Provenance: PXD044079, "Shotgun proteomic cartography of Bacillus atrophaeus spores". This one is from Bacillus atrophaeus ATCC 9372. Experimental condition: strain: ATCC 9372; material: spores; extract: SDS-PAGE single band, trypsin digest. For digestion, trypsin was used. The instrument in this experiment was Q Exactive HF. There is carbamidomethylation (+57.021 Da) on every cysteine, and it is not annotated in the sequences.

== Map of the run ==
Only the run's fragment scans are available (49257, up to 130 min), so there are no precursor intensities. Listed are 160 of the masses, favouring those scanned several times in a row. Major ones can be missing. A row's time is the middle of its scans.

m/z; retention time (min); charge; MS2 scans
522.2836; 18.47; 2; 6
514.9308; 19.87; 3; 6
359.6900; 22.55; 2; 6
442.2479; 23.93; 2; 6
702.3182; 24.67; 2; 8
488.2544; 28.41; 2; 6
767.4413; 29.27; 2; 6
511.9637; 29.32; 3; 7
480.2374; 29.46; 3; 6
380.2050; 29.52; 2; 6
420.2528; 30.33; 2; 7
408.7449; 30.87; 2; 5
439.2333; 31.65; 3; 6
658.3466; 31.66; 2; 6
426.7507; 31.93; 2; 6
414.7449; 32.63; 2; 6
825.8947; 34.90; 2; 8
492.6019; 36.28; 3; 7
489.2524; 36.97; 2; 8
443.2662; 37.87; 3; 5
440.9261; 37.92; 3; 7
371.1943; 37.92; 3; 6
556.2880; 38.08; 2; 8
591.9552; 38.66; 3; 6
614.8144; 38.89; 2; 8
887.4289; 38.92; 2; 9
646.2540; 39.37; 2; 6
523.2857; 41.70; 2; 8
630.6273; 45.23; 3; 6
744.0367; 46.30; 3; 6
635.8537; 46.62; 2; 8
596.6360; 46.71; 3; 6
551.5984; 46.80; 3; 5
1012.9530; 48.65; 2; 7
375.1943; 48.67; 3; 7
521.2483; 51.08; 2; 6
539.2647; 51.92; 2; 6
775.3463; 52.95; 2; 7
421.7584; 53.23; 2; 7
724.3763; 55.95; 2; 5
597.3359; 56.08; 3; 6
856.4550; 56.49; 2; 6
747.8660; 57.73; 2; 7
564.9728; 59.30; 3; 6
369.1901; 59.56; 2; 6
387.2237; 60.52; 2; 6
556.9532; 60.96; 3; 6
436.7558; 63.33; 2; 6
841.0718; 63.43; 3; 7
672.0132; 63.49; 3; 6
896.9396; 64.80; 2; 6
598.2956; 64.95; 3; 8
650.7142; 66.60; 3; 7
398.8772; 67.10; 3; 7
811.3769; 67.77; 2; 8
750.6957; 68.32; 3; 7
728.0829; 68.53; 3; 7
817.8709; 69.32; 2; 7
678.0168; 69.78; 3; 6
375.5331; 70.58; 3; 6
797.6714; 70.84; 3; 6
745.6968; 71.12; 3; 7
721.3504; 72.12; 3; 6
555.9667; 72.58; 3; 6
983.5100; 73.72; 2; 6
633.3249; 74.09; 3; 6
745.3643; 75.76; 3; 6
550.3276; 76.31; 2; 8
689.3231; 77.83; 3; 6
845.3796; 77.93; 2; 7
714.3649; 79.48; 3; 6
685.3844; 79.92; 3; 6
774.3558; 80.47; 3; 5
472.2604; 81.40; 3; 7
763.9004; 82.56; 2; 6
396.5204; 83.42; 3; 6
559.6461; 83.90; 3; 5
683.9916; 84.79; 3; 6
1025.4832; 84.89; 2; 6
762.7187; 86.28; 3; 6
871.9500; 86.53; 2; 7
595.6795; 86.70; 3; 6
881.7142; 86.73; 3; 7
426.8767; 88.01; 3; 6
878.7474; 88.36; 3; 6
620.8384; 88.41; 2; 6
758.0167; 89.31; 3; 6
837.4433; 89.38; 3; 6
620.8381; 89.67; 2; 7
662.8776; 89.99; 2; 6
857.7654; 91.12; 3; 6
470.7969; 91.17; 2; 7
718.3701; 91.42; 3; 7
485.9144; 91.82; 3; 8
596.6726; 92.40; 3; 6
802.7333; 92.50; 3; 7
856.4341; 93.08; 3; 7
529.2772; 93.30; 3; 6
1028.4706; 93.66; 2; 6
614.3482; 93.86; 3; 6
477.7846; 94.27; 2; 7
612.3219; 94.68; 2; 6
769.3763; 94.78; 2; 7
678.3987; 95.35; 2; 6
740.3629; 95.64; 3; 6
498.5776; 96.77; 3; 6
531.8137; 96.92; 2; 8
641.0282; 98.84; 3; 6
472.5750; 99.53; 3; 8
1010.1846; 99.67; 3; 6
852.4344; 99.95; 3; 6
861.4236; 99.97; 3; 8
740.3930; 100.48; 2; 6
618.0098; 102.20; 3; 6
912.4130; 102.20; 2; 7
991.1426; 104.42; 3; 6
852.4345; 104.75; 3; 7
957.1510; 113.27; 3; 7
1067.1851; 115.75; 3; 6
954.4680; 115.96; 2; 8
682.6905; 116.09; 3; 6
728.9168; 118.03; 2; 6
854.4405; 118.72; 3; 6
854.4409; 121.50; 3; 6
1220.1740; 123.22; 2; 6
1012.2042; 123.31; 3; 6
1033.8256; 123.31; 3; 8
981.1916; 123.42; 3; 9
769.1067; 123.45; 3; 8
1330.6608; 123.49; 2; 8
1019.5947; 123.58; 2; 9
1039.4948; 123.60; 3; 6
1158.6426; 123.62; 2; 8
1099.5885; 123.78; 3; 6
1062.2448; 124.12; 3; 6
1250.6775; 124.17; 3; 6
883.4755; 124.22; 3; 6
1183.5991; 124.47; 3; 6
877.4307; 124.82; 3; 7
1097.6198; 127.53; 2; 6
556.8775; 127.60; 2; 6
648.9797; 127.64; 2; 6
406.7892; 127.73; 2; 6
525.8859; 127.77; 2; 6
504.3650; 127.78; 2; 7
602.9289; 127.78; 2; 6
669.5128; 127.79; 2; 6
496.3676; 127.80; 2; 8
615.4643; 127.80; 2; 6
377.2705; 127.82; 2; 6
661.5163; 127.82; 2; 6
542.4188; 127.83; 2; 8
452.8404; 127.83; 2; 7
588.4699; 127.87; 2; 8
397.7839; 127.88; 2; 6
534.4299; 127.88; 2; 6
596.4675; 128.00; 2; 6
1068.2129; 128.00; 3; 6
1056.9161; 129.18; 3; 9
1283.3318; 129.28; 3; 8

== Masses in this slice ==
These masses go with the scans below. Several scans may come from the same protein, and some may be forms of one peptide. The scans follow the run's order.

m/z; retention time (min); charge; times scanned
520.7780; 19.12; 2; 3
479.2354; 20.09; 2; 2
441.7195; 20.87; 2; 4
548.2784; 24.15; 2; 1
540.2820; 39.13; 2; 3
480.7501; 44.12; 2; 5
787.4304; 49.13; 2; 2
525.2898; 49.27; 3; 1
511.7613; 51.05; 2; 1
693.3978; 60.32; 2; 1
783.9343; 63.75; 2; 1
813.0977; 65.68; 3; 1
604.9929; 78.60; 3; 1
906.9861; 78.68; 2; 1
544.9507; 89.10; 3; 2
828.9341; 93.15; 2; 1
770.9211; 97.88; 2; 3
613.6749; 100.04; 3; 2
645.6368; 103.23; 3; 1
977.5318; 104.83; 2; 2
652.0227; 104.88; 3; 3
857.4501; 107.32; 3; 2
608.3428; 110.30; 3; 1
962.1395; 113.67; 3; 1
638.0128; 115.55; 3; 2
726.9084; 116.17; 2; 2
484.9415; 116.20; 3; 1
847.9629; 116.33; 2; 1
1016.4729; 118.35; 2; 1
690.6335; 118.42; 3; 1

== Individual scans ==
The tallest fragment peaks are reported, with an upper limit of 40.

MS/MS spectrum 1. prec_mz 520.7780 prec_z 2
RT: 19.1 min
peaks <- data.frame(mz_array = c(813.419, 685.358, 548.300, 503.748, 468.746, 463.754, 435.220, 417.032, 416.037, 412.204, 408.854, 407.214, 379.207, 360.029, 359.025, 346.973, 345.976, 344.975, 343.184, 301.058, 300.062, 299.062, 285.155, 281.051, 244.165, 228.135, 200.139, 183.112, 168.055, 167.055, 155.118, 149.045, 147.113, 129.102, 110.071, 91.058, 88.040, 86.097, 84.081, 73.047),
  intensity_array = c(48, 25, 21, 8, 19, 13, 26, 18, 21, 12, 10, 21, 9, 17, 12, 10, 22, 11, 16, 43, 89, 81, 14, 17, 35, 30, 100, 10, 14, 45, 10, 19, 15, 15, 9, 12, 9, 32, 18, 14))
Likeliest peptide: NLGAHLSNSK, 0.99
Protein: Glycosyltransferase (BATR1942_14760, A0ABM5M178)
Ions assigned: 147.113 y1; 435.220 y4; 548.300 y5; 685.358 y6; 343.184 y6++; 813.419 y8; 407.214 y8++; 463.754 y9++; 228.135 b2; 285.155 b3; 129.102 y1-H2O; 200.139 a2; 379.207 internal LGAH; 84.081 K-NH3 immonium; 86.097 L/I immonium; 110.071 H immonium

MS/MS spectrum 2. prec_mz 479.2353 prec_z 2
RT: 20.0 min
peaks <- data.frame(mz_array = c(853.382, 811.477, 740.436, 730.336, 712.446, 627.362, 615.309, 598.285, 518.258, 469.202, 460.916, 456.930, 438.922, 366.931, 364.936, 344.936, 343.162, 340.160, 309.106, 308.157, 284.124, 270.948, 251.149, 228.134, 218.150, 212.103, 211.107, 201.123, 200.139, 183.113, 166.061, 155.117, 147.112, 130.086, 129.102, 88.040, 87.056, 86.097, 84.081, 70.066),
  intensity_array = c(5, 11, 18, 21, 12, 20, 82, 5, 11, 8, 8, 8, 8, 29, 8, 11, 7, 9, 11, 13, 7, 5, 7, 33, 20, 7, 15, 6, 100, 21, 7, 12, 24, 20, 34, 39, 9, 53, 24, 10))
Likeliest peptide: NLDPNQEK, 0.99
Protein: Glycosyltransferase (BATR1942_14760, A0ABM5M178)
Ions assigned: 147.112 y1; 518.258 y4; 615.309 y5; 308.157 y5++; 730.336 y6; 228.134 b2; 343.162 b3; 129.102 y1-H2O; 130.086 y1-NH3; 598.285 y5-NH3; 211.107 b2-NH3; 87.056 a1; 200.139 a2; 212.103 internal PN; 340.160 internal PNQ; 469.202 internal PNQE; 70.066 P immonium; 84.081 K-NH3 immonium; 86.097 L/I immonium; 88.040 D immonium

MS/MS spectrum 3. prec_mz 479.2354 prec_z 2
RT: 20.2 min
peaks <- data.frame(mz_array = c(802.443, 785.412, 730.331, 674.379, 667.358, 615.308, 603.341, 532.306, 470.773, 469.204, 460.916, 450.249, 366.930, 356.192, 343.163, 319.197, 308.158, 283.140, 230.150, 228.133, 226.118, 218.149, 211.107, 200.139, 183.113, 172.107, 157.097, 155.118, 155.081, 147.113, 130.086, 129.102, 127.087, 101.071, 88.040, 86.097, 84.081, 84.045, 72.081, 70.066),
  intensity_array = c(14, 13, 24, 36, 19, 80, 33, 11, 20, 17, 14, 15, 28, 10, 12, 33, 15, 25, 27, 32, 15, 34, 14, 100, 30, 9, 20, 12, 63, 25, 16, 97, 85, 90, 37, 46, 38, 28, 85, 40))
The same precursor as scan 2 and at about the same time. Recurring here: that scan's b2, b3, y1, y5, y5++ and y6.
Likeliest peptide: NLDPNQEK, 0.90
Protein: Glycosyltransferase (BATR1942_14760, A0ABM5M178)
Ions assigned: 147.113 y1; 615.308 y5; 308.158 y5++; 730.331 y6; 228.133 b2; 343.163 b3; 129.102 y1-H2O; 130.086 y1-NH3; 211.107 b2-NH3; 200.139 a2; 469.204 internal PNQE; 70.066 P immonium; 84.045 E-H2O immonium; 84.081 K-NH3 immonium; 86.097 L/I immonium; 88.040 D immonium; 101.071 Q immonium
Likely co-fragmented peptide: GPQAANVTKA, charge 2, m/z 478.76; its peaks: 155.081 b2; 218.149 y2; 283.140 b3; 319.197 y3; 532.306 y5; 603.341 y6; 674.379 y7; 802.443 y8

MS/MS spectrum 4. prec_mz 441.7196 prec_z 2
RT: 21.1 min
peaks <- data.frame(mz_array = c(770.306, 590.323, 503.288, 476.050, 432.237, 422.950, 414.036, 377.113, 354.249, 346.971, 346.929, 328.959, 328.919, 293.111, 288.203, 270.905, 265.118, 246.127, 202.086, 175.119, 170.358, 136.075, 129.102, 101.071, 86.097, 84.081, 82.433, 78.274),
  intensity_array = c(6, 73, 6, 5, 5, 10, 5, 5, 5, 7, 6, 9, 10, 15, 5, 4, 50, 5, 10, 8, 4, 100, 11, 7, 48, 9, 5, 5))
Likeliest peptide: YESSQIR, 0.98
Protein: Glycosyltransferase (BATR1942_14760, A0ABM5M178)
Ions assigned: 175.119 y1; 288.203 y2; 503.288 y4; 590.323 y5; 293.111 b2; 265.118 a2; 86.097 L/I immonium; 101.071 Q immonium; 136.075 Y immonium

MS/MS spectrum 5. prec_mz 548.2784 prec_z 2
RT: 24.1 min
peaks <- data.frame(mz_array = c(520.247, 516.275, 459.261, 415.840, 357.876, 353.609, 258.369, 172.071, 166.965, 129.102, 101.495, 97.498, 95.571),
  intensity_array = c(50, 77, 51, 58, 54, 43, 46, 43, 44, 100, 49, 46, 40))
Likeliest peptide: NGIKYPEM(+15.99)K, 0.90
Protein: Glycosyltransferase (BATR1942_14760, A0ABM5M178)
Ions assigned: 520.247 y4; 172.071 b2; 129.102 y1-H2O

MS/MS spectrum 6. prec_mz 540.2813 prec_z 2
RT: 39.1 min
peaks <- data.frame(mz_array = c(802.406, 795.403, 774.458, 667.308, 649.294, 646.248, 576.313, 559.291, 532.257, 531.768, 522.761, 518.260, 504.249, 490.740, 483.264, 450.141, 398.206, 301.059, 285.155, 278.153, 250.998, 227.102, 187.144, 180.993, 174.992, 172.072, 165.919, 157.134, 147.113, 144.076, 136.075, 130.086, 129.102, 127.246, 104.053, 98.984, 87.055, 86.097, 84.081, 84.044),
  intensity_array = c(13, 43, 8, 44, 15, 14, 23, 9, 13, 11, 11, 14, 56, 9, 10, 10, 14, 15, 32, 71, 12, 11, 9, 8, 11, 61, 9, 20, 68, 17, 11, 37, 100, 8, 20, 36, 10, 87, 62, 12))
Likeliest peptide: NGIKYPEMK, 0.99
Protein: Glycosyltransferase (BATR1942_14760, A0ABM5M178)
Ions assigned: 147.113 y1; 278.153 y2; 504.249 y4; 667.308 y5; 795.403 y6; 398.206 y6++; 483.264 y8++; 172.072 b2; 285.155 b3; 576.313 b5; 802.406 b7; 129.102 y1-H2O; 130.086 y1-NH3; 649.294 y5-H2O; 559.291 b5-NH3; 87.055 a1; 144.076 a2; 531.768 p-NH3++; 227.102 internal PE; 518.260 internal KYPE; 84.044 E-H2O immonium; 84.081 K-NH3 immonium; 86.097 L/I immonium; 104.053 M immonium; 136.075 Y immonium

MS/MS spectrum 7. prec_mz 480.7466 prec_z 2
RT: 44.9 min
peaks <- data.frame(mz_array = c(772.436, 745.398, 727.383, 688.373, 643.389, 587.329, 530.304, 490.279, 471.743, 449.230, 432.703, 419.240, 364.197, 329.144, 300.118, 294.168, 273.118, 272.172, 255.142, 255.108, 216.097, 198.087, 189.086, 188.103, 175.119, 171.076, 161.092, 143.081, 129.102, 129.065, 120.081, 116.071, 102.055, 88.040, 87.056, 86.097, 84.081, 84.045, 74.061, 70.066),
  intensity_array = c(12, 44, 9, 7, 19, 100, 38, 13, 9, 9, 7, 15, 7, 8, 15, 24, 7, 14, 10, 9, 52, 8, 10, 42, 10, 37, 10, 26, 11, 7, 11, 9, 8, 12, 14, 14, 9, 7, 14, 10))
Likeliest peptide: NTGTPAFPR, 0.99
Protein: Glycosyltransferase (BATR1942_14760, A0ABM5M178)
Ions assigned: 175.119 y1; 272.172 y2; 419.240 y3; 490.279 y4; 587.329 y5; 294.168 y5++; 688.373 y6; 745.398 y7; 216.097 b2; 273.118 b3; 255.142 y2-NH3; 727.383 y7-H2O; 364.197 y7-H2O++; 198.087 b2-H2O; 255.108 b3-H2O; 87.056 a1; 188.103 a2; 471.743 p-H2O++; 70.066 P immonium; 74.061 T immonium; 120.081 F immonium

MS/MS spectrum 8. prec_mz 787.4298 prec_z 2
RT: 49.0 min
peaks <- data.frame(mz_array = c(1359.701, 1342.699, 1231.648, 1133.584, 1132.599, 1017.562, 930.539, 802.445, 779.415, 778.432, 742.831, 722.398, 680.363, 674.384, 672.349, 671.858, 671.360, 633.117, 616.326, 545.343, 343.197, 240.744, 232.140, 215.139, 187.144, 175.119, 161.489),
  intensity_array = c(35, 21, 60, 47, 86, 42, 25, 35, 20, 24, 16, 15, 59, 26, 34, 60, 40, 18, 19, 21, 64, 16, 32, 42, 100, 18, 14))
Likeliest peptide: TIQVDSKQETVIGR, 0.99
Protein: Glycosyltransferase (BATR1942_14760, A0ABM5M178)
Ions assigned: 175.119 y1; 232.140 y2; 545.343 y5; 674.384 y6; 802.445 y7; 930.539 y8; 1017.562 y9; 1132.599 y10; 1231.648 y11; 616.326 y11++; 1359.701 y12; 680.363 y12++; 215.139 b2; 343.197 b3; 1342.699 b12; 671.858 b12++; 671.360 y12-H2O++; 187.144 a2; 778.432 p-H2O++

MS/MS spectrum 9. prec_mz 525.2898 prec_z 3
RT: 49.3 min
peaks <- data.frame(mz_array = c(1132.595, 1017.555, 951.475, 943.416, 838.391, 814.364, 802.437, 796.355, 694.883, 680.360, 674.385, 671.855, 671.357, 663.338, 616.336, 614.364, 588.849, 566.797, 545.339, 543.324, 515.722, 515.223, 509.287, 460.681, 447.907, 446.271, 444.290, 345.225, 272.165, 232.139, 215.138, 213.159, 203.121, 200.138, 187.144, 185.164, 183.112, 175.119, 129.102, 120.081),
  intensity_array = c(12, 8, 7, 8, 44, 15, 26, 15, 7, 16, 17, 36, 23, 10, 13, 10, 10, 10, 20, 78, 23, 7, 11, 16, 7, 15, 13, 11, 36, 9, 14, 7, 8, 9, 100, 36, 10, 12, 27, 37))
Same neutral mass as scan 8, in a different charge state and at about the same time. Shared peaks include scan 8's y2, y5, y6, y7, y9, y10, y11++ and y12++.
Likeliest peptide: TIQVDSKQETVIGR, 0.99
Protein: Glycosyltransferase (BATR1942_14760, A0ABM5M178)
Ions assigned: 175.119 y1; 232.139 y2; 345.225 y3; 444.290 y4; 545.339 y5; 674.385 y6; 802.437 y7; 1017.555 y9; 509.287 y9++; 1132.595 y10; 566.797 y10++; 616.336 y11++; 680.360 y12++; 215.138 b2; 671.855 b12++; 671.357 y12-H2O++; 663.338 b12-NH3++; 187.144 a2; 185.164 internal VI-CO; 213.159 internal VI

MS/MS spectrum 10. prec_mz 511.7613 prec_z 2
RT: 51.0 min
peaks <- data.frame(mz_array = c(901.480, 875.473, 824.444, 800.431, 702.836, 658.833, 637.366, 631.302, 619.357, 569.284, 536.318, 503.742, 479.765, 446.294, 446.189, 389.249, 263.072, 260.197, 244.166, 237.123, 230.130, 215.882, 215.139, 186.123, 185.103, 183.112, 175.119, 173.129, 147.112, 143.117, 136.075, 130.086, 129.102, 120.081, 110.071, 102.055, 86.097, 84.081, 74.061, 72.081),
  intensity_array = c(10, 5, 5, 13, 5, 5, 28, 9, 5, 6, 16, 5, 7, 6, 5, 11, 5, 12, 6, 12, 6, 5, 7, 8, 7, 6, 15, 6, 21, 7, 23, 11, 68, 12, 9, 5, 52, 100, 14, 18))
Likeliest peptide: M(+15.99)DSNISVLK, 0.99
Protein: Glycosyltransferase (BATR1942_14760, A0ABM5M178)
Ions assigned: 147.112 y1; 260.197 y2; 446.294 y4; 875.473 y8; 263.072 b2; 129.102 y1-H2O; 130.086 y1-NH3; 215.139 y4-NH3++; 479.765 p-CH4SO++; 72.081 V immonium; 84.081 K-NH3 immonium; 86.097 L/I immonium

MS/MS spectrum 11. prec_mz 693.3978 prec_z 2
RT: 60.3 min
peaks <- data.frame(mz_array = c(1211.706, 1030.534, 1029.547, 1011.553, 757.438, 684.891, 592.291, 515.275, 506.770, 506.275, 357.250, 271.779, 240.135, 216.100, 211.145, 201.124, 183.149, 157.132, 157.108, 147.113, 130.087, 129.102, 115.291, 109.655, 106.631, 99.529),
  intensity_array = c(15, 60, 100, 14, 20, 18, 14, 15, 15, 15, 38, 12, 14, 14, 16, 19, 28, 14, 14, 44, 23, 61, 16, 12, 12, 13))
Likeliest peptide: RPNYILGTNPIK, 0.90
Protein: Regulator of YycFG (BATR1942_18285, A0ABM5M327)
Ions assigned: 147.113 y1; 357.250 y3; 757.438 b6; 1029.547 b9; 515.275 b9++; 129.102 y1-H2O; 130.087 y1-NH3; 1011.553 b9-H2O; 506.275 b9-H2O++; 506.770 b9-NH3++; 684.891 p-NH3++; 183.149 internal PI-CO; 211.145 internal PI; 216.100 internal TN

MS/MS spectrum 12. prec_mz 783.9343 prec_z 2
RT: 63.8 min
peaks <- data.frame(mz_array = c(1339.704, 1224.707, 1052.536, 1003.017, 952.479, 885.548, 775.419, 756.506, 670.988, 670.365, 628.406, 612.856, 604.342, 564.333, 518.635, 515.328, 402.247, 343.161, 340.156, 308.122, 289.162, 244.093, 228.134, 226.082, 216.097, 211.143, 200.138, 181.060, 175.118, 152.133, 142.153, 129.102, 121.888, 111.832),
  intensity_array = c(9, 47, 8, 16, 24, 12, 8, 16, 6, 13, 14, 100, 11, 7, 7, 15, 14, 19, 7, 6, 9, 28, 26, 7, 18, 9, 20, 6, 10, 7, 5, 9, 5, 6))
Compared with scan 3, this peptide measures about 609.40 Da heavier. Recurring here: that scan's b2 and b3. Moved by the same mass, divided by the ion's charge: scan 3's y1 to 756.506 (y6 here), y5 to 1224.707 (y10 here), y5++ to 612.856 (y10++ here).
Likeliest peptide: NLDPNQEKLIINR, 0.99
Protein: Glycosyltransferase (BATR1942_14760, A0ABM5M178)
Ions assigned: 175.118 y1; 289.162 y2; 402.247 y3; 515.328 y4; 628.406 y5; 756.506 y6; 885.548 y7; 564.333 y9++; 1224.707 y10; 612.856 y10++; 670.365 y11++; 228.134 b2; 343.161 b3; 1052.536 b9; 604.342 y10-NH3++; 200.138 a2; 775.419 p-NH3++

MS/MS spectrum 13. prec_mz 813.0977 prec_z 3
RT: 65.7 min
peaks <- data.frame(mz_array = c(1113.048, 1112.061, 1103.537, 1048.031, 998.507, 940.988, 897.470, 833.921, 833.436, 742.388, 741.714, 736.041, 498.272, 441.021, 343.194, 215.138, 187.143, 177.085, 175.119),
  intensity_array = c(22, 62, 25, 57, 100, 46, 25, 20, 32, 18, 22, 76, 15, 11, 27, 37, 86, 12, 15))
Relative to scan 9, the neutral mass is about 863.42 Da heavier. Shared peaks include scan 9's b2 and y1. Shifted by that mass, divided by the ion's charge: scan 9's y9++ to 940.988 (y16++ here), y10++ to 998.507 (y17++ here), y11++ to 1048.031 (y18++ here), y12++ to 1112.061 (y19++ here).
Likeliest peptide: TIQVDSKQETVIGRYESSQIR, 0.90
Protein: Glycosyltransferase (BATR1942_14760, A0ABM5M178)
Ions assigned: 175.119 y1; 833.436 y14++; 897.470 y15++; 940.988 y16++; 998.507 y17++; 1048.031 y18++; 1112.061 y19++; 741.714 y19+++; 215.138 b2; 343.194 b3; 1103.537 y19-NH3++; 187.143 a2

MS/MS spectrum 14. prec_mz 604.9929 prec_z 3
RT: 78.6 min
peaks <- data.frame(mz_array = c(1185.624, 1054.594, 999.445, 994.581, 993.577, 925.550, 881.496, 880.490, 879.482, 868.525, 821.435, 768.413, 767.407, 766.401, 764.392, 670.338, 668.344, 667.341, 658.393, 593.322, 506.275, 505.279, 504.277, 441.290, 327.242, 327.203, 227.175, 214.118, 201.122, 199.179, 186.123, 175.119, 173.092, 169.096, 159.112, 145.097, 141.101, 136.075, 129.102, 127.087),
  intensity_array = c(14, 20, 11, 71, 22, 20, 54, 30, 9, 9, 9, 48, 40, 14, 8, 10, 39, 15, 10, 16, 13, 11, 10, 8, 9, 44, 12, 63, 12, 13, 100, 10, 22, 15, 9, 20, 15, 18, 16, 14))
Likeliest peptide: TALENVMEGPIQVQKR, 0.99
Protein: Cystine ABC transporter (ATP-binding protein) (BATR1942_20470, A0ABM5M484)
Ions assigned: 175.119 y1; 658.393 y5; 868.525 y7; 925.550 y8; 1054.594 y9; 1185.624 y10; 593.322 y10++; 764.392 y13++; 173.092 b2; 145.097 a2

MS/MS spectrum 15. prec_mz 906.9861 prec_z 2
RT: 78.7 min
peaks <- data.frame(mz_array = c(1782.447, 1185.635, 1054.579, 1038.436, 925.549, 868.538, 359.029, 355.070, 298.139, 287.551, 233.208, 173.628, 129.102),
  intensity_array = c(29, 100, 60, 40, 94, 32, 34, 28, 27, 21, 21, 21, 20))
The same neutral mass as scan 14, in a different charge state and at about the same time. Recurring here: scan 14's y7, y8, y9 and y10.
Likeliest peptide: TALENVMEGPIQVQKR, 0.90
Protein: Cystine ABC transporter (ATP-binding protein) (BATR1942_20470, A0ABM5M484)
Ions assigned: 868.538 y7; 925.549 y8; 1054.579 y9; 1185.635 y10

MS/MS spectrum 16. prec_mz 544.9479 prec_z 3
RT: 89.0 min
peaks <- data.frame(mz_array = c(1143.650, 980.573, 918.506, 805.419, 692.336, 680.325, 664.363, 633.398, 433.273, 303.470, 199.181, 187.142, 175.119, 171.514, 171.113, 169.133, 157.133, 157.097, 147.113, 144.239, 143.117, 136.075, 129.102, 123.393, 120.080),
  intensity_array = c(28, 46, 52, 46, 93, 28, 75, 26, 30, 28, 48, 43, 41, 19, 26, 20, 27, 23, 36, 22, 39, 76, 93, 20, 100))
Likeliest peptide: SSMPSYSLFSLGTKK, 0.90
Protein: Regulator of YycFG (BATR1942_18285, A0ABM5M327)
Ions assigned: 147.113 y1; 433.273 y4; 633.398 y6; 980.573 y9; 1143.650 y10; 664.363 y12++; 129.102 y1-H2O; 120.080 F immonium; 136.075 Y immonium

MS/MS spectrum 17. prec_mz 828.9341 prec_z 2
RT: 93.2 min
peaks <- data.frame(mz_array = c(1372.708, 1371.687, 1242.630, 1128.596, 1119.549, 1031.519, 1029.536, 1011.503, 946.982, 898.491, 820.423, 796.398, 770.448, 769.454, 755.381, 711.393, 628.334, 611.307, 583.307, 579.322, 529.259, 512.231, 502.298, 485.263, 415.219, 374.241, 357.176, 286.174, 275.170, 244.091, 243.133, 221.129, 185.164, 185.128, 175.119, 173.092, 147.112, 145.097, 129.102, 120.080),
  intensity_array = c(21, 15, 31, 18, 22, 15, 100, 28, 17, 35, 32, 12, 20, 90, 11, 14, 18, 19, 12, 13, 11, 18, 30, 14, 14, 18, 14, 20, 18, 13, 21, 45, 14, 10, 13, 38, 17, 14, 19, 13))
Relative to scan 14, the neutral mass is about 156.10 Da lighter. Recurring here: scan 14's b2. Moved by the same mass: that scan's y5 to 502.298 (y4 here), y8 to 769.454 (y7 here), y9 to 898.491 (y8 here), y10 to 1029.536 (y9 here).
Likeliest peptide: TALENVMEGPIQVQK, 0.99
Protein: Cystine ABC transporter (ATP-binding protein) (BATR1942_20470, A0ABM5M484)
Ions assigned: 147.112 y1; 275.170 y2; 374.241 y3; 502.298 y4; 769.454 y7; 898.491 y8; 1029.536 y9; 1128.596 y10; 1242.630 y11; 1371.687 y12; 173.092 b2; 286.174 b3; 415.219 b4; 529.259 b5; 628.334 b6; 129.102 y1-H2O; 485.263 y4-NH3; 512.231 b5-NH3; 611.307 b6-NH3; 145.097 a2; 820.423 p-NH3++; 185.128 internal AL; 243.133 internal LE; 244.091 internal EN; 357.176 internal LEN

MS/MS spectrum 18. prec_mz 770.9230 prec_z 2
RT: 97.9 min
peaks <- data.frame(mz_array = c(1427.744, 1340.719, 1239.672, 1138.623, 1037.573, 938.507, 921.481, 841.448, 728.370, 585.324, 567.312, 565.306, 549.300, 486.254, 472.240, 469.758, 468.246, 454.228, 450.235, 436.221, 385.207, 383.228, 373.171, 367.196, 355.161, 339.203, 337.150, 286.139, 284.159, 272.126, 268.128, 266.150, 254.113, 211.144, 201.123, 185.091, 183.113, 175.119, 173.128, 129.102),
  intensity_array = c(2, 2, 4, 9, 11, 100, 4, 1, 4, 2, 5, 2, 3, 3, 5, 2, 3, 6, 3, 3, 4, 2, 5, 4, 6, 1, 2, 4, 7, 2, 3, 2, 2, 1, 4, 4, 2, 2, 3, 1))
Likeliest peptide: ISTTTVPIYYLNR, 0.99
Protein: Glycosyltransferase (BATR1942_14760, A0ABM5M178)
Ions assigned: 175.119 y1; 565.306 y4; 728.370 y5; 841.448 y6; 938.507 y7; 469.758 y7++; 1037.573 y8; 1138.623 y9; 1239.672 y10; 1340.719 y11; 1427.744 y12; 201.123 b2; 921.481 y7-NH3; 183.113 b2-H2O; 284.159 b3-H2O; 385.207 b4-H2O; 486.254 b5-H2O; 585.324 b6-H2O; 173.128 a2; 211.144 internal PI

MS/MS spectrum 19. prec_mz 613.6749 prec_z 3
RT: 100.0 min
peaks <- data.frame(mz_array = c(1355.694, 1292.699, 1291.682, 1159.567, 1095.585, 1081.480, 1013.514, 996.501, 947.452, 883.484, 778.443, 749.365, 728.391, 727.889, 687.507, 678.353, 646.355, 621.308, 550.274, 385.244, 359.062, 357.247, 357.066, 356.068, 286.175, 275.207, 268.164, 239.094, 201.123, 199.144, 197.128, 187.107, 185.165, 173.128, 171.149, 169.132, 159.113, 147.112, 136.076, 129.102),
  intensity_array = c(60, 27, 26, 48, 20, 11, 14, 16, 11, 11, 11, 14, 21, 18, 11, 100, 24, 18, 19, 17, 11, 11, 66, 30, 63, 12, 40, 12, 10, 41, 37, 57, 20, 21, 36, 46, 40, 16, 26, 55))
Likeliest peptide: VSVVVPVYNAM(+15.99)EFLKK, 0.99
Protein: Glycosyltransferase (BATR1942_14760, A0ABM5M178)
Ions assigned: 147.112 y1; 275.207 y2; 1159.567 y9; 1355.694 y11; 678.353 y11++; 727.889 y12++; 187.107 b2; 286.175 b3; 385.244 b4; 129.102 y1-H2O; 1095.585 y9-CH4SO; 621.308 y10-NH3++; 646.355 y11-CH4SO++; 268.164 b3-H2O; 159.113 a2; 357.247 a4; 169.132 internal VP-CO; 171.149 internal VV-CO; 197.128 internal VP; 199.144 internal VV; 136.076 Y immonium; 728.391 y12++ isotope

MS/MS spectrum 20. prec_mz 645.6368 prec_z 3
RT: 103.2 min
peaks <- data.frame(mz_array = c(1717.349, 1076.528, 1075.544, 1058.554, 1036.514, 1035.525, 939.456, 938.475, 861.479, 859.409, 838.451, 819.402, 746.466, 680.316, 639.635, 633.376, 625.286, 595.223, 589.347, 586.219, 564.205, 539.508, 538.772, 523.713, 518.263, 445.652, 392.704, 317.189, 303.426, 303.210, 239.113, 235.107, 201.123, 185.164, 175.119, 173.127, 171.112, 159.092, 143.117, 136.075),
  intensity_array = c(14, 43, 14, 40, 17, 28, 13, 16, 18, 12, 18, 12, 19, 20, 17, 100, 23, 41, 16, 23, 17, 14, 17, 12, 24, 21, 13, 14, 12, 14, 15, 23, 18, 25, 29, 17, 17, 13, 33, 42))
Likeliest peptide: not identified

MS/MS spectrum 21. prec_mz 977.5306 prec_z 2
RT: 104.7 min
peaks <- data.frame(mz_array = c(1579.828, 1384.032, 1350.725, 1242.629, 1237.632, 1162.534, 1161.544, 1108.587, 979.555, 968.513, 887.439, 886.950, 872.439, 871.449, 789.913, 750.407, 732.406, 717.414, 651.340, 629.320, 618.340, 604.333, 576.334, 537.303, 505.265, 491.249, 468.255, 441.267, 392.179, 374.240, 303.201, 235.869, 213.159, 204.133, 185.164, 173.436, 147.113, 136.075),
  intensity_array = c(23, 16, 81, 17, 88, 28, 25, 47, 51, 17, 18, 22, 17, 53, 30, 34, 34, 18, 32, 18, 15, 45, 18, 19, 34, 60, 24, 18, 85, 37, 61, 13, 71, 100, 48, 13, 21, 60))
Likeliest peptide: VLYDLLEETKVNYAVGK, 0.99
Protein: Glycosyltransferase (BATR1942_14760, A0ABM5M178)
Ions assigned: 147.113 y1; 204.133 y2; 303.201 y3; 374.240 y4; 537.303 y5; 651.340 y6; 750.407 y7; 979.555 y9; 1108.587 y10; 1237.632 y11; 1350.725 y12; 732.406 y13++; 789.913 y14++; 871.449 y15++; 213.159 b2; 491.249 b4; 604.333 b5; 717.414 b6; 185.164 a2; 576.334 a5; 968.513 p-H2O++; 392.179 internal LYD; 505.265 internal LYDL; 136.075 Y immonium

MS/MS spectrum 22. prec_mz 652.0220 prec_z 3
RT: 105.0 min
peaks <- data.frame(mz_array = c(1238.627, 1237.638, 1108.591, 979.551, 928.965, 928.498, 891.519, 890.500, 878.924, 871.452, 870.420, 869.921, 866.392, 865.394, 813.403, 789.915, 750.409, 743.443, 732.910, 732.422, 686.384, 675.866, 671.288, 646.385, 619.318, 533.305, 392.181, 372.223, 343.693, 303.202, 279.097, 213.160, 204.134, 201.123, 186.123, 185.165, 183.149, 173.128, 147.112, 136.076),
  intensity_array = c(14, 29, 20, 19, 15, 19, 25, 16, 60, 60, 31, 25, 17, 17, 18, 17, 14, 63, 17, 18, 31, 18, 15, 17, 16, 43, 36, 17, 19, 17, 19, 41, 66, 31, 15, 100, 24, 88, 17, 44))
The same neutral mass as scan 21, at another charge and at about the same time. Shared peaks include scan 21's y2, y3, y7, y9, y10, y11, y14++ and y15++.
Likeliest peptide: VLYDLLEETKVNYAVGK, 0.99
Protein: Glycosyltransferase (BATR1942_14760, A0ABM5M178)
Ions assigned: 147.112 y1; 204.134 y2; 303.202 y3; 750.409 y7; 979.551 y9; 1108.591 y10; 1237.638 y11; 619.318 y11++; 675.866 y12++; 789.915 y14++; 871.452 y15++; 213.160 b2; 186.123 y2-H2O; 185.165 a2; 279.097 internal YD; 392.181 internal LYD; 136.076 Y immonium
Likely co-fragmented peptide: EKLTDDYPVFPISAVTR, charge 3, m/z 651.01; its peaks: 533.305 y5; 646.385 y6; 743.443 y7; 865.394 b7

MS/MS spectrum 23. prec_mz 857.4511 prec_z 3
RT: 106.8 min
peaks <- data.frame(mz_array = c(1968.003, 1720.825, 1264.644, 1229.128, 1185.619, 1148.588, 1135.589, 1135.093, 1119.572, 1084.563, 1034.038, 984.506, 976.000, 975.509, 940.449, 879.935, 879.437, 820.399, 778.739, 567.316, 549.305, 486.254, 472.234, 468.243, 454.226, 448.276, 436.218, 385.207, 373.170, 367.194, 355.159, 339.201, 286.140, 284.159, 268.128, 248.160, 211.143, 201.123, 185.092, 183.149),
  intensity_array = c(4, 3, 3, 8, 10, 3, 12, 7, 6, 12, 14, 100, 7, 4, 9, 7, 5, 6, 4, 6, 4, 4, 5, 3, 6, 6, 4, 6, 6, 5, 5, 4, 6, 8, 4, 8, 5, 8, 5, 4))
Compared with scan 18, this peptide measures about 1029.50 Da heavier. Shared peaks include scan 18's b2. Moved by the same mass, divided by the ion's charge: that scan's y7 to 1968.003 (y16 here), y7++ to 984.506 (y16++ here).
Likeliest peptide: ISTTTVPIYYLNRIDENESLTK, 0.90
Protein: Glycosyltransferase (BATR1942_14760, A0ABM5M178)
Ions assigned: 248.160 y2; 448.276 y4; 820.399 y7; 879.437 y14++; 1968.003 y16; 984.506 y16++; 1034.038 y17++; 1084.563 y18++; 1135.093 y19++; 1185.619 y20++; 1229.128 y21++; 201.123 b2; 976.000 y16-NH3++; 284.159 b3-H2O; 385.207 b4-H2O; 486.254 b5-H2O; 183.149 internal PI-CO; 211.143 internal PI; 879.935 y14++ isotope; 1135.589 y19++ isotope

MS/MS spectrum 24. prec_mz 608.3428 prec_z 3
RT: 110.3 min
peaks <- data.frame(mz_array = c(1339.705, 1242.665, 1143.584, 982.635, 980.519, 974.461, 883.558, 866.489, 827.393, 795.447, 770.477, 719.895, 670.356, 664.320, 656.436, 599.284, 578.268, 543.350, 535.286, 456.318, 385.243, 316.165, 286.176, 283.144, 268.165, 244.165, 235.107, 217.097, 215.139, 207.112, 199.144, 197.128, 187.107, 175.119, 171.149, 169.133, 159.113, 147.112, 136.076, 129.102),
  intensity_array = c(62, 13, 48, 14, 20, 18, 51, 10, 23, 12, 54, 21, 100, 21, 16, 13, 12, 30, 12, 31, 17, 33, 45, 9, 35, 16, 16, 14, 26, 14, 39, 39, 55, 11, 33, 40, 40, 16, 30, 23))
Against scan 19, this peptide measures about 16.00 Da lighter. Recurring here: that scan's b2, b3, b4 and y1. Moved by the same mass, divided by the ion's charge: scan 19's y9 to 1143.584, y11 to 1339.705, y11++ to 670.356, y12++ to 719.895.
Likeliest peptide: VSVVVPVYNAMEFLKK, 0.99
Protein: Glycosyltransferase (BATR1942_14760, A0ABM5M178)
Ions assigned: 147.112 y1; 795.447 y6; 866.489 y7; 980.519 y8; 1143.584 y9; 1242.665 y10; 1339.705 y11; 670.356 y11++; 719.895 y12++; 187.107 b2; 286.176 b3; 385.243 b4; 129.102 y1-H2O; 268.165 b3-H2O; 159.113 a2; 169.133 internal VP-CO; 171.149 internal VV-CO; 197.128 internal VP; 199.144 internal VV; 136.076 Y immonium

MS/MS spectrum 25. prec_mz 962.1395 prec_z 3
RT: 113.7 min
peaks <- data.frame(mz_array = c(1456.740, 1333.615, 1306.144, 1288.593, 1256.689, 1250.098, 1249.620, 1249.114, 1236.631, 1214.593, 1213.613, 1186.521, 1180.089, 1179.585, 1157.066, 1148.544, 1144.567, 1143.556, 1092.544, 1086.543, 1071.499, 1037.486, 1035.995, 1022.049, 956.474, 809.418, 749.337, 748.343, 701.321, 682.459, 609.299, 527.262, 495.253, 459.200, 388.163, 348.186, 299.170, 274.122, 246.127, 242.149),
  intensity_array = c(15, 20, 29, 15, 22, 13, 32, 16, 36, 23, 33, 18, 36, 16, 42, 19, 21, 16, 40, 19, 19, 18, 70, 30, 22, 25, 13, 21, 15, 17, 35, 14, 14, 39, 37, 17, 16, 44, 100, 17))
Likeliest peptide: CLNALEIPNRGELAFDDFSINFNSK, 0.99
Protein: Cystine ABC transporter (ATP-binding protein) (BATR1942_20470, A0ABM5M484)
Ions assigned: 348.186 y3; 495.253 y4; 609.299 y5; 809.418 y7; 956.474 y8; 1071.499 y9; 1186.521 y10; 1333.615 y11; 1035.995 y18++; 1092.544 y19++; 1157.066 y20++; 1213.613 y21++; 1249.114 y22++; 1306.144 y23++; 274.122 b2; 388.163 b3; 459.200 b4; 701.321 b6; 527.262 y9-H2O++; 1148.544 y20-NH3++; 246.127 a2; 299.170 internal LNA; 1249.620 y22++ isotope

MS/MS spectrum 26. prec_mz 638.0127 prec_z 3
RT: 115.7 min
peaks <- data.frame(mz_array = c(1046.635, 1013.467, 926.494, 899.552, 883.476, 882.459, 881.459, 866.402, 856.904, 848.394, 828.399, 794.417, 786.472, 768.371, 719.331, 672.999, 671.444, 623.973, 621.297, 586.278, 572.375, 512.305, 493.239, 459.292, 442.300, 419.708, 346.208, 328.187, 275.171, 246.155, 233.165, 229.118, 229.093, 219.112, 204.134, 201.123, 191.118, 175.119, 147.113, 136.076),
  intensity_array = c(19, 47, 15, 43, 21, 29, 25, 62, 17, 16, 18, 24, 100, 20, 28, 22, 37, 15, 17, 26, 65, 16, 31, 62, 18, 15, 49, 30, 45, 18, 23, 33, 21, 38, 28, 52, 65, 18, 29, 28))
Likeliest peptide: FAEDKQFFIDVILAAGK, 0.99
Protein: Glycosyltransferase (BATR1942_14760, A0ABM5M178)
Ions assigned: 147.113 y1; 204.134 y2; 275.171 y3; 346.208 y4; 459.292 y5; 572.375 y6; 671.444 y7; 786.472 y8; 899.552 y9; 219.112 b2; 719.331 b6; 866.402 b7; 1013.467 b8; 621.297 b10++; 848.394 b7-H2O; 191.118 a2; 201.123 internal ID-CO; 229.118 internal ID; 328.187 internal IDV

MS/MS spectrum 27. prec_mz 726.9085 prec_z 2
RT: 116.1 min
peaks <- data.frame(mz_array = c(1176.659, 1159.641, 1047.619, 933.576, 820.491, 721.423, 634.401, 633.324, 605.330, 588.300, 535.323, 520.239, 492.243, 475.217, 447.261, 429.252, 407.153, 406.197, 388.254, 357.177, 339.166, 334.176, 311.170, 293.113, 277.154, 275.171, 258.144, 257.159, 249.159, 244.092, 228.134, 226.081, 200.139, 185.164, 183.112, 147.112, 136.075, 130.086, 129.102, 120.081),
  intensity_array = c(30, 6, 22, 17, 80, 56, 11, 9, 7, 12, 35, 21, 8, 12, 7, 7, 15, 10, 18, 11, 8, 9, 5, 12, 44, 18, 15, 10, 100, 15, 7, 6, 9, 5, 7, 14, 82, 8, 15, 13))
Likeliest peptide: LYENIVSVFLQK, 0.99
Protein: Glycosyltransferase (BATR1942_14760, A0ABM5M178)
Ions assigned: 147.112 y1; 275.171 y2; 388.254 y3; 535.323 y4; 721.423 y6; 820.491 y7; 933.576 y8; 1047.619 y9; 1176.659 y10; 277.154 b2; 406.197 b3; 520.239 b4; 633.324 b5; 129.102 y1-H2O; 130.086 y1-NH3; 257.159 y2-H2O; 258.144 y2-NH3; 1159.641 y10-NH3; 249.159 a2; 492.243 a4; 605.330 a5; 200.139 internal NI-CO; 226.081 internal EN-H2O; 228.134 internal NI; 244.092 internal EN; 293.113 internal YE; 334.176 internal SVF; 339.166 internal ENI-H2O; 357.177 internal ENI; 407.153 internal YEN; 447.261 internal SVFL; 120.081 F immonium; 136.075 Y immonium

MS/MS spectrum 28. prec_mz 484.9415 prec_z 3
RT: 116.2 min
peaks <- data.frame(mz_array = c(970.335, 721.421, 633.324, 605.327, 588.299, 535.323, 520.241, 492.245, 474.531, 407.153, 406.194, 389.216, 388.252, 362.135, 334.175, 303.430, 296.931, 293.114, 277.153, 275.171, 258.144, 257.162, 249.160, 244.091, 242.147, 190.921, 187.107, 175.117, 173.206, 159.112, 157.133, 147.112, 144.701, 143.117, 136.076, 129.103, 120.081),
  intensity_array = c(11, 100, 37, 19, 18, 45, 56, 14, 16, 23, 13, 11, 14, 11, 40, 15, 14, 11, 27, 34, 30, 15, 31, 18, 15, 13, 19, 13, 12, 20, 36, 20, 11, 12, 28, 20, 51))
Same neutral mass as scan 27, at another charge and at about the same time. The peaks in common include that scan's b3, b4, b5, y1, y2, y3, y4 and y6.
Likeliest peptide: LYENIVSVFLQK, 0.99
Protein: Glycosyltransferase (BATR1942_14760, A0ABM5M178)
Ions assigned: 147.112 y1; 275.171 y2; 388.252 y3; 535.323 y4; 721.421 y6; 277.153 b2; 406.194 b3; 520.241 b4; 633.324 b5; 129.103 y1-H2O; 257.162 y2-H2O; 258.144 y2-NH3; 249.160 a2; 492.245 a4; 605.327 a5; 159.112 internal VS-CO; 187.107 internal VS; 242.147 internal LQ; 244.091 internal EN; 293.114 internal YE; 334.175 internal SVF; 389.216 internal FLQ; 407.153 internal YEN; 120.081 F immonium; 136.076 Y immonium

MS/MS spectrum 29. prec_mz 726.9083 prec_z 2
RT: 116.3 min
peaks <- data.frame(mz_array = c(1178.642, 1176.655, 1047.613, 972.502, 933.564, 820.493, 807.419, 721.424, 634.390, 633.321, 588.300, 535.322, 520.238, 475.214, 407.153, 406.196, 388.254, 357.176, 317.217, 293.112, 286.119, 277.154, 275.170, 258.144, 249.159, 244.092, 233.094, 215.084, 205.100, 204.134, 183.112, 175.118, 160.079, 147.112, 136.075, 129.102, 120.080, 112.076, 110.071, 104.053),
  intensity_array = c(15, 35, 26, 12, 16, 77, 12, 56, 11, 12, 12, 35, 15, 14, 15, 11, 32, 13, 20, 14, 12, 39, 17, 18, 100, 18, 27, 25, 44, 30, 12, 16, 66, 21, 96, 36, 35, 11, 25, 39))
The same precursor as scan 27 and at about the same time. The peaks in common include scan 27's y1, y2, y3, y4, y6, y7, y9 and y10.
Likeliest peptide: LYENIVSVFLQK, 0.99
Protein: Glycosyltransferase (BATR1942_14760, A0ABM5M178)
Ions assigned: 147.112 y1; 275.170 y2; 388.254 y3; 535.322 y4; 634.390 y5; 721.424 y6; 820.493 y7; 1047.613 y9; 1176.655 y10; 277.154 b2; 406.196 b3; 520.238 b4; 633.321 b5; 1178.642 b10; 129.102 y1-H2O; 258.144 y2-NH3; 249.159 a2; 244.092 internal EN; 293.112 internal YE; 357.176 internal ENI; 407.153 internal YEN; 120.080 F immonium; 136.075 Y immonium

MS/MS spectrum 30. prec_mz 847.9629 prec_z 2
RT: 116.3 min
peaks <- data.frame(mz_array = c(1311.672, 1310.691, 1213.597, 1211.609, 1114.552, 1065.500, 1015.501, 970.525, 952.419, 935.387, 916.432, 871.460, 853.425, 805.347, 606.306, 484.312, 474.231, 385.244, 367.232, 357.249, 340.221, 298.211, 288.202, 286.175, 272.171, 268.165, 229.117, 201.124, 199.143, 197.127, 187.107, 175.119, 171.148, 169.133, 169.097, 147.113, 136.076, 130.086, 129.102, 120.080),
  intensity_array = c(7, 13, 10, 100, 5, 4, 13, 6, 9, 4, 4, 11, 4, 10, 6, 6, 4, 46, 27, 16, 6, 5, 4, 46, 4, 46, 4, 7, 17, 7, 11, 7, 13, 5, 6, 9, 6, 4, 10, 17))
Against scan 24, this peptide measures about 128.10 Da lighter. Recurring here: that scan's b2, b3, b4 and y1. Moved by the same mass, divided by the ion's charge: that scan's y9 to 1015.501 (y8 here), y10 to 1114.552 (y9 here), y11 to 1211.609 (y10 here), y11++ to 606.306 (y10++ here).
Likeliest peptide: VSVVVPVYNAMEFLK, 0.99
Protein: Glycosyltransferase (BATR1942_14760, A0ABM5M178)
Ions assigned: 147.113 y1; 1015.501 y8; 1114.552 y9; 1211.609 y10; 606.306 y10++; 1310.691 y11; 187.107 b2; 286.175 b3; 385.244 b4; 484.312 b5; 129.102 y1-H2O; 130.086 y1-NH3; 169.097 b2-H2O; 268.165 b3-H2O; 367.232 b4-H2O; 357.249 a4; 169.133 internal VP-CO; 171.148 internal VV-CO; 197.127 internal VP; 199.143 internal VV; 298.211 internal VVV; 474.231 internal PVYN; 120.080 F immonium; 136.076 Y immonium

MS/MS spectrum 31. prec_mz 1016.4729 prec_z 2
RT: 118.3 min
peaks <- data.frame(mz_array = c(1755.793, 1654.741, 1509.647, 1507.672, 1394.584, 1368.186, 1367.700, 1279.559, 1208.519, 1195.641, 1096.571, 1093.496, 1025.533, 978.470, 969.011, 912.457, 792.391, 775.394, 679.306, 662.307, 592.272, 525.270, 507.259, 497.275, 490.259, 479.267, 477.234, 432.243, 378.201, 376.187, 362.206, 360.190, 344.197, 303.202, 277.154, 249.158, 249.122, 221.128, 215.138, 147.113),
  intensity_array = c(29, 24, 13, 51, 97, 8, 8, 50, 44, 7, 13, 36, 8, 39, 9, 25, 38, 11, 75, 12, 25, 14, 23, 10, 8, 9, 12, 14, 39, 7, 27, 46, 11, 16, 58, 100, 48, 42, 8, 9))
Likeliest peptide: YITFLDADDWLSCEGVK, 0.99
Protein: Glycosyltransferase (BATR1942_14760, A0ABM5M178)
Ions assigned: 147.113 y1; 303.202 y3; 432.243 y4; 592.272 y5; 679.306 y6; 792.391 y7; 978.470 y8; 1093.496 y9; 1208.519 y10; 1279.559 y11; 1394.584 y12; 1507.672 y13; 1654.741 y14; 1755.793 y15; 277.154 b2; 378.201 b3; 525.270 b4; 360.190 b3-H2O; 507.259 b4-H2O; 249.158 a2; 497.275 a4; 215.138 internal IT; 221.128 internal TF-CO; 249.122 internal TF; 344.197 internal ITF-H2O; 362.206 internal ITF; 376.187 internal FLD; 477.234 internal TFLD
Likely co-fragmented peptide: VSQPATGENEVGIDLTLEVALHLGDDTVR, charge 3, m/z 1016.85; its peaks: 490.259 y4; 662.307 y6; 775.394 y7; 912.457 y8; 1025.533 y9; 1096.571 y10; 1195.641 y11

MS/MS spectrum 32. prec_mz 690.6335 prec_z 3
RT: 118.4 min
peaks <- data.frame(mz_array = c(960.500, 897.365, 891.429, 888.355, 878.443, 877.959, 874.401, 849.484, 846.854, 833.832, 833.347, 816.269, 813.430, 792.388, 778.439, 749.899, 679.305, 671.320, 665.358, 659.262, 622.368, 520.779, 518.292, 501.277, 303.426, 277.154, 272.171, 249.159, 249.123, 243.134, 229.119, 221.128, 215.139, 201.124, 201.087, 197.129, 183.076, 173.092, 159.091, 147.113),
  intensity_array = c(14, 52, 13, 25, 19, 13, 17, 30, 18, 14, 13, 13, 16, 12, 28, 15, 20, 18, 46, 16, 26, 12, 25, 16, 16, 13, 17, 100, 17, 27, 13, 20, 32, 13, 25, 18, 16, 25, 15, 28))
Likeliest peptide: YITFLDADDWLSCEGVK, carrying a calcium ion in place of two protons (+37.947 Da) at an undetermined site, 0.40; or something else, 0.60
Protein: Glycosyltransferase (BATR1942_14760, A0ABM5M178), if the peptide is right
Ions assigned: 147.113 y1; 679.305 y6; 792.388 y7; 659.262 y11++; 846.854 y14++; 897.365 y15++; 277.154 b2; 888.355 y15-H2O++; 249.159 a2; 159.091 W immonium

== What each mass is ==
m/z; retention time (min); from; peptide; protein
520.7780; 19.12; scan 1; NLGAHLSNSK; Glycosyltransferase (A0ABM5M178)
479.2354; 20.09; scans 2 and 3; NLDPNQEK; Glycosyltransferase (A0ABM5M178)
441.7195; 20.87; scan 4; YESSQIR; Glycosyltransferase (A0ABM5M178)
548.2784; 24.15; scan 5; NGIKYPEM(+15.99)K; Glycosyltransferase (A0ABM5M178)
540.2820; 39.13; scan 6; NGIKYPEMK; Glycosyltransferase (A0ABM5M178)
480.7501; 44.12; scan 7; NTGTPAFPR; Glycosyltransferase (A0ABM5M178)
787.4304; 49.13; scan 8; TIQVDSKQETVIGR; Glycosyltransferase (A0ABM5M178)
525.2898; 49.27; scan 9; TIQVDSKQETVIGR; Glycosyltransferase (A0ABM5M178)
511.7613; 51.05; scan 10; M(+15.99)DSNISVLK; Glycosyltransferase (A0ABM5M178)
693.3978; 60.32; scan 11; RPNYILGTNPIK; Regulator of YycFG (A0ABM5M327)
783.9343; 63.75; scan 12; NLDPNQEKLIINR; Glycosyltransferase (A0ABM5M178)
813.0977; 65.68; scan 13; TIQVDSKQETVIGRYESSQIR; Glycosyltransferase (A0ABM5M178)
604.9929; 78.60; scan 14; TALENVMEGPIQVQKR; Cystine ABC transporter (ATP-binding protein) (A0ABM5M484)
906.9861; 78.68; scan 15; TALENVMEGPIQVQKR; Cystine ABC transporter (ATP-binding protein) (A0ABM5M484)
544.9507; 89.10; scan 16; SSMPSYSLFSLGTKK; Regulator of YycFG (A0ABM5M327)
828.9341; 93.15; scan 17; TALENVMEGPIQVQK; Cystine ABC transporter (ATP-binding protein) (A0ABM5M484)
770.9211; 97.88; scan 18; ISTTTVPIYYLNR; Glycosyltransferase (A0ABM5M178)
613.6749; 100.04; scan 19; VSVVVPVYNAM(+15.99)EFLKK; Glycosyltransferase (A0ABM5M178)
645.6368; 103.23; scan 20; no label; -
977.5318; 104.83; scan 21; VLYDLLEETKVNYAVGK; Glycosyltransferase (A0ABM5M178)
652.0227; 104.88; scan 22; VLYDLLEETKVNYAVGK; Glycosyltransferase (A0ABM5M178)
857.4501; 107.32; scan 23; ISTTTVPIYYLNRIDENESLTK; Glycosyltransferase (A0ABM5M178)
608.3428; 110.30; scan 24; VSVVVPVYNAMEFLKK; Glycosyltransferase (A0ABM5M178)
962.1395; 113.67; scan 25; CLNALEIPNRGELAFDDFSINFNSK; Cystine ABC transporter (ATP-binding protein) (A0ABM5M484)
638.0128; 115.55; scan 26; FAEDKQFFIDVILAAGK; Glycosyltransferase (A0ABM5M178)
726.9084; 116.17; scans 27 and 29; LYENIVSVFLQK; Glycosyltransferase (A0ABM5M178)
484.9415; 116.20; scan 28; LYENIVSVFLQK; Glycosyltransferase (A0ABM5M178)
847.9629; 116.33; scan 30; VSVVVPVYNAMEFLK; Glycosyltransferase (A0ABM5M178)
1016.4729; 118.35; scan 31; YITFLDADDWLSCEGVK; Glycosyltransferase (A0ABM5M178)
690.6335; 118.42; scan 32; YITFLDADDWLSCEGVK, carrying a calcium ion in place of two protons (+37.947 Da) at an undetermined site (only a guess); Glycosyltransferase (A0ABM5M178), if the peptide is right

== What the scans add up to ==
- Scans 1, 2, 3, 4, 5, 6, 7, 8, 9, 10, 12, 13, 18, 19, 21, 22, 23, 24, 26, 27, 28, 29, 30 and 31: 17 peptides of Glycosyltransferase (BATR1942_14760, A0ABM5M178). These scans cover residues 36-51, 89-174, 204-251, 259-267 and 273-285 of its 520 residues. Scan 32 may belong here too.
- Scans 11 and 16: 2 peptides of Regulator of YycFG (BATR1942_18285, A0ABM5M327). These scans cover residues 200-214 and 364-375 of its 450 residues.
- Scans 14, 15, 17 and 25: 3 peptides of Cystine ABC transporter (ATP-binding protein) (BATR1942_20470, A0ABM5M484). These scans cover residues 46-70 and 97-112 of its 247 residues.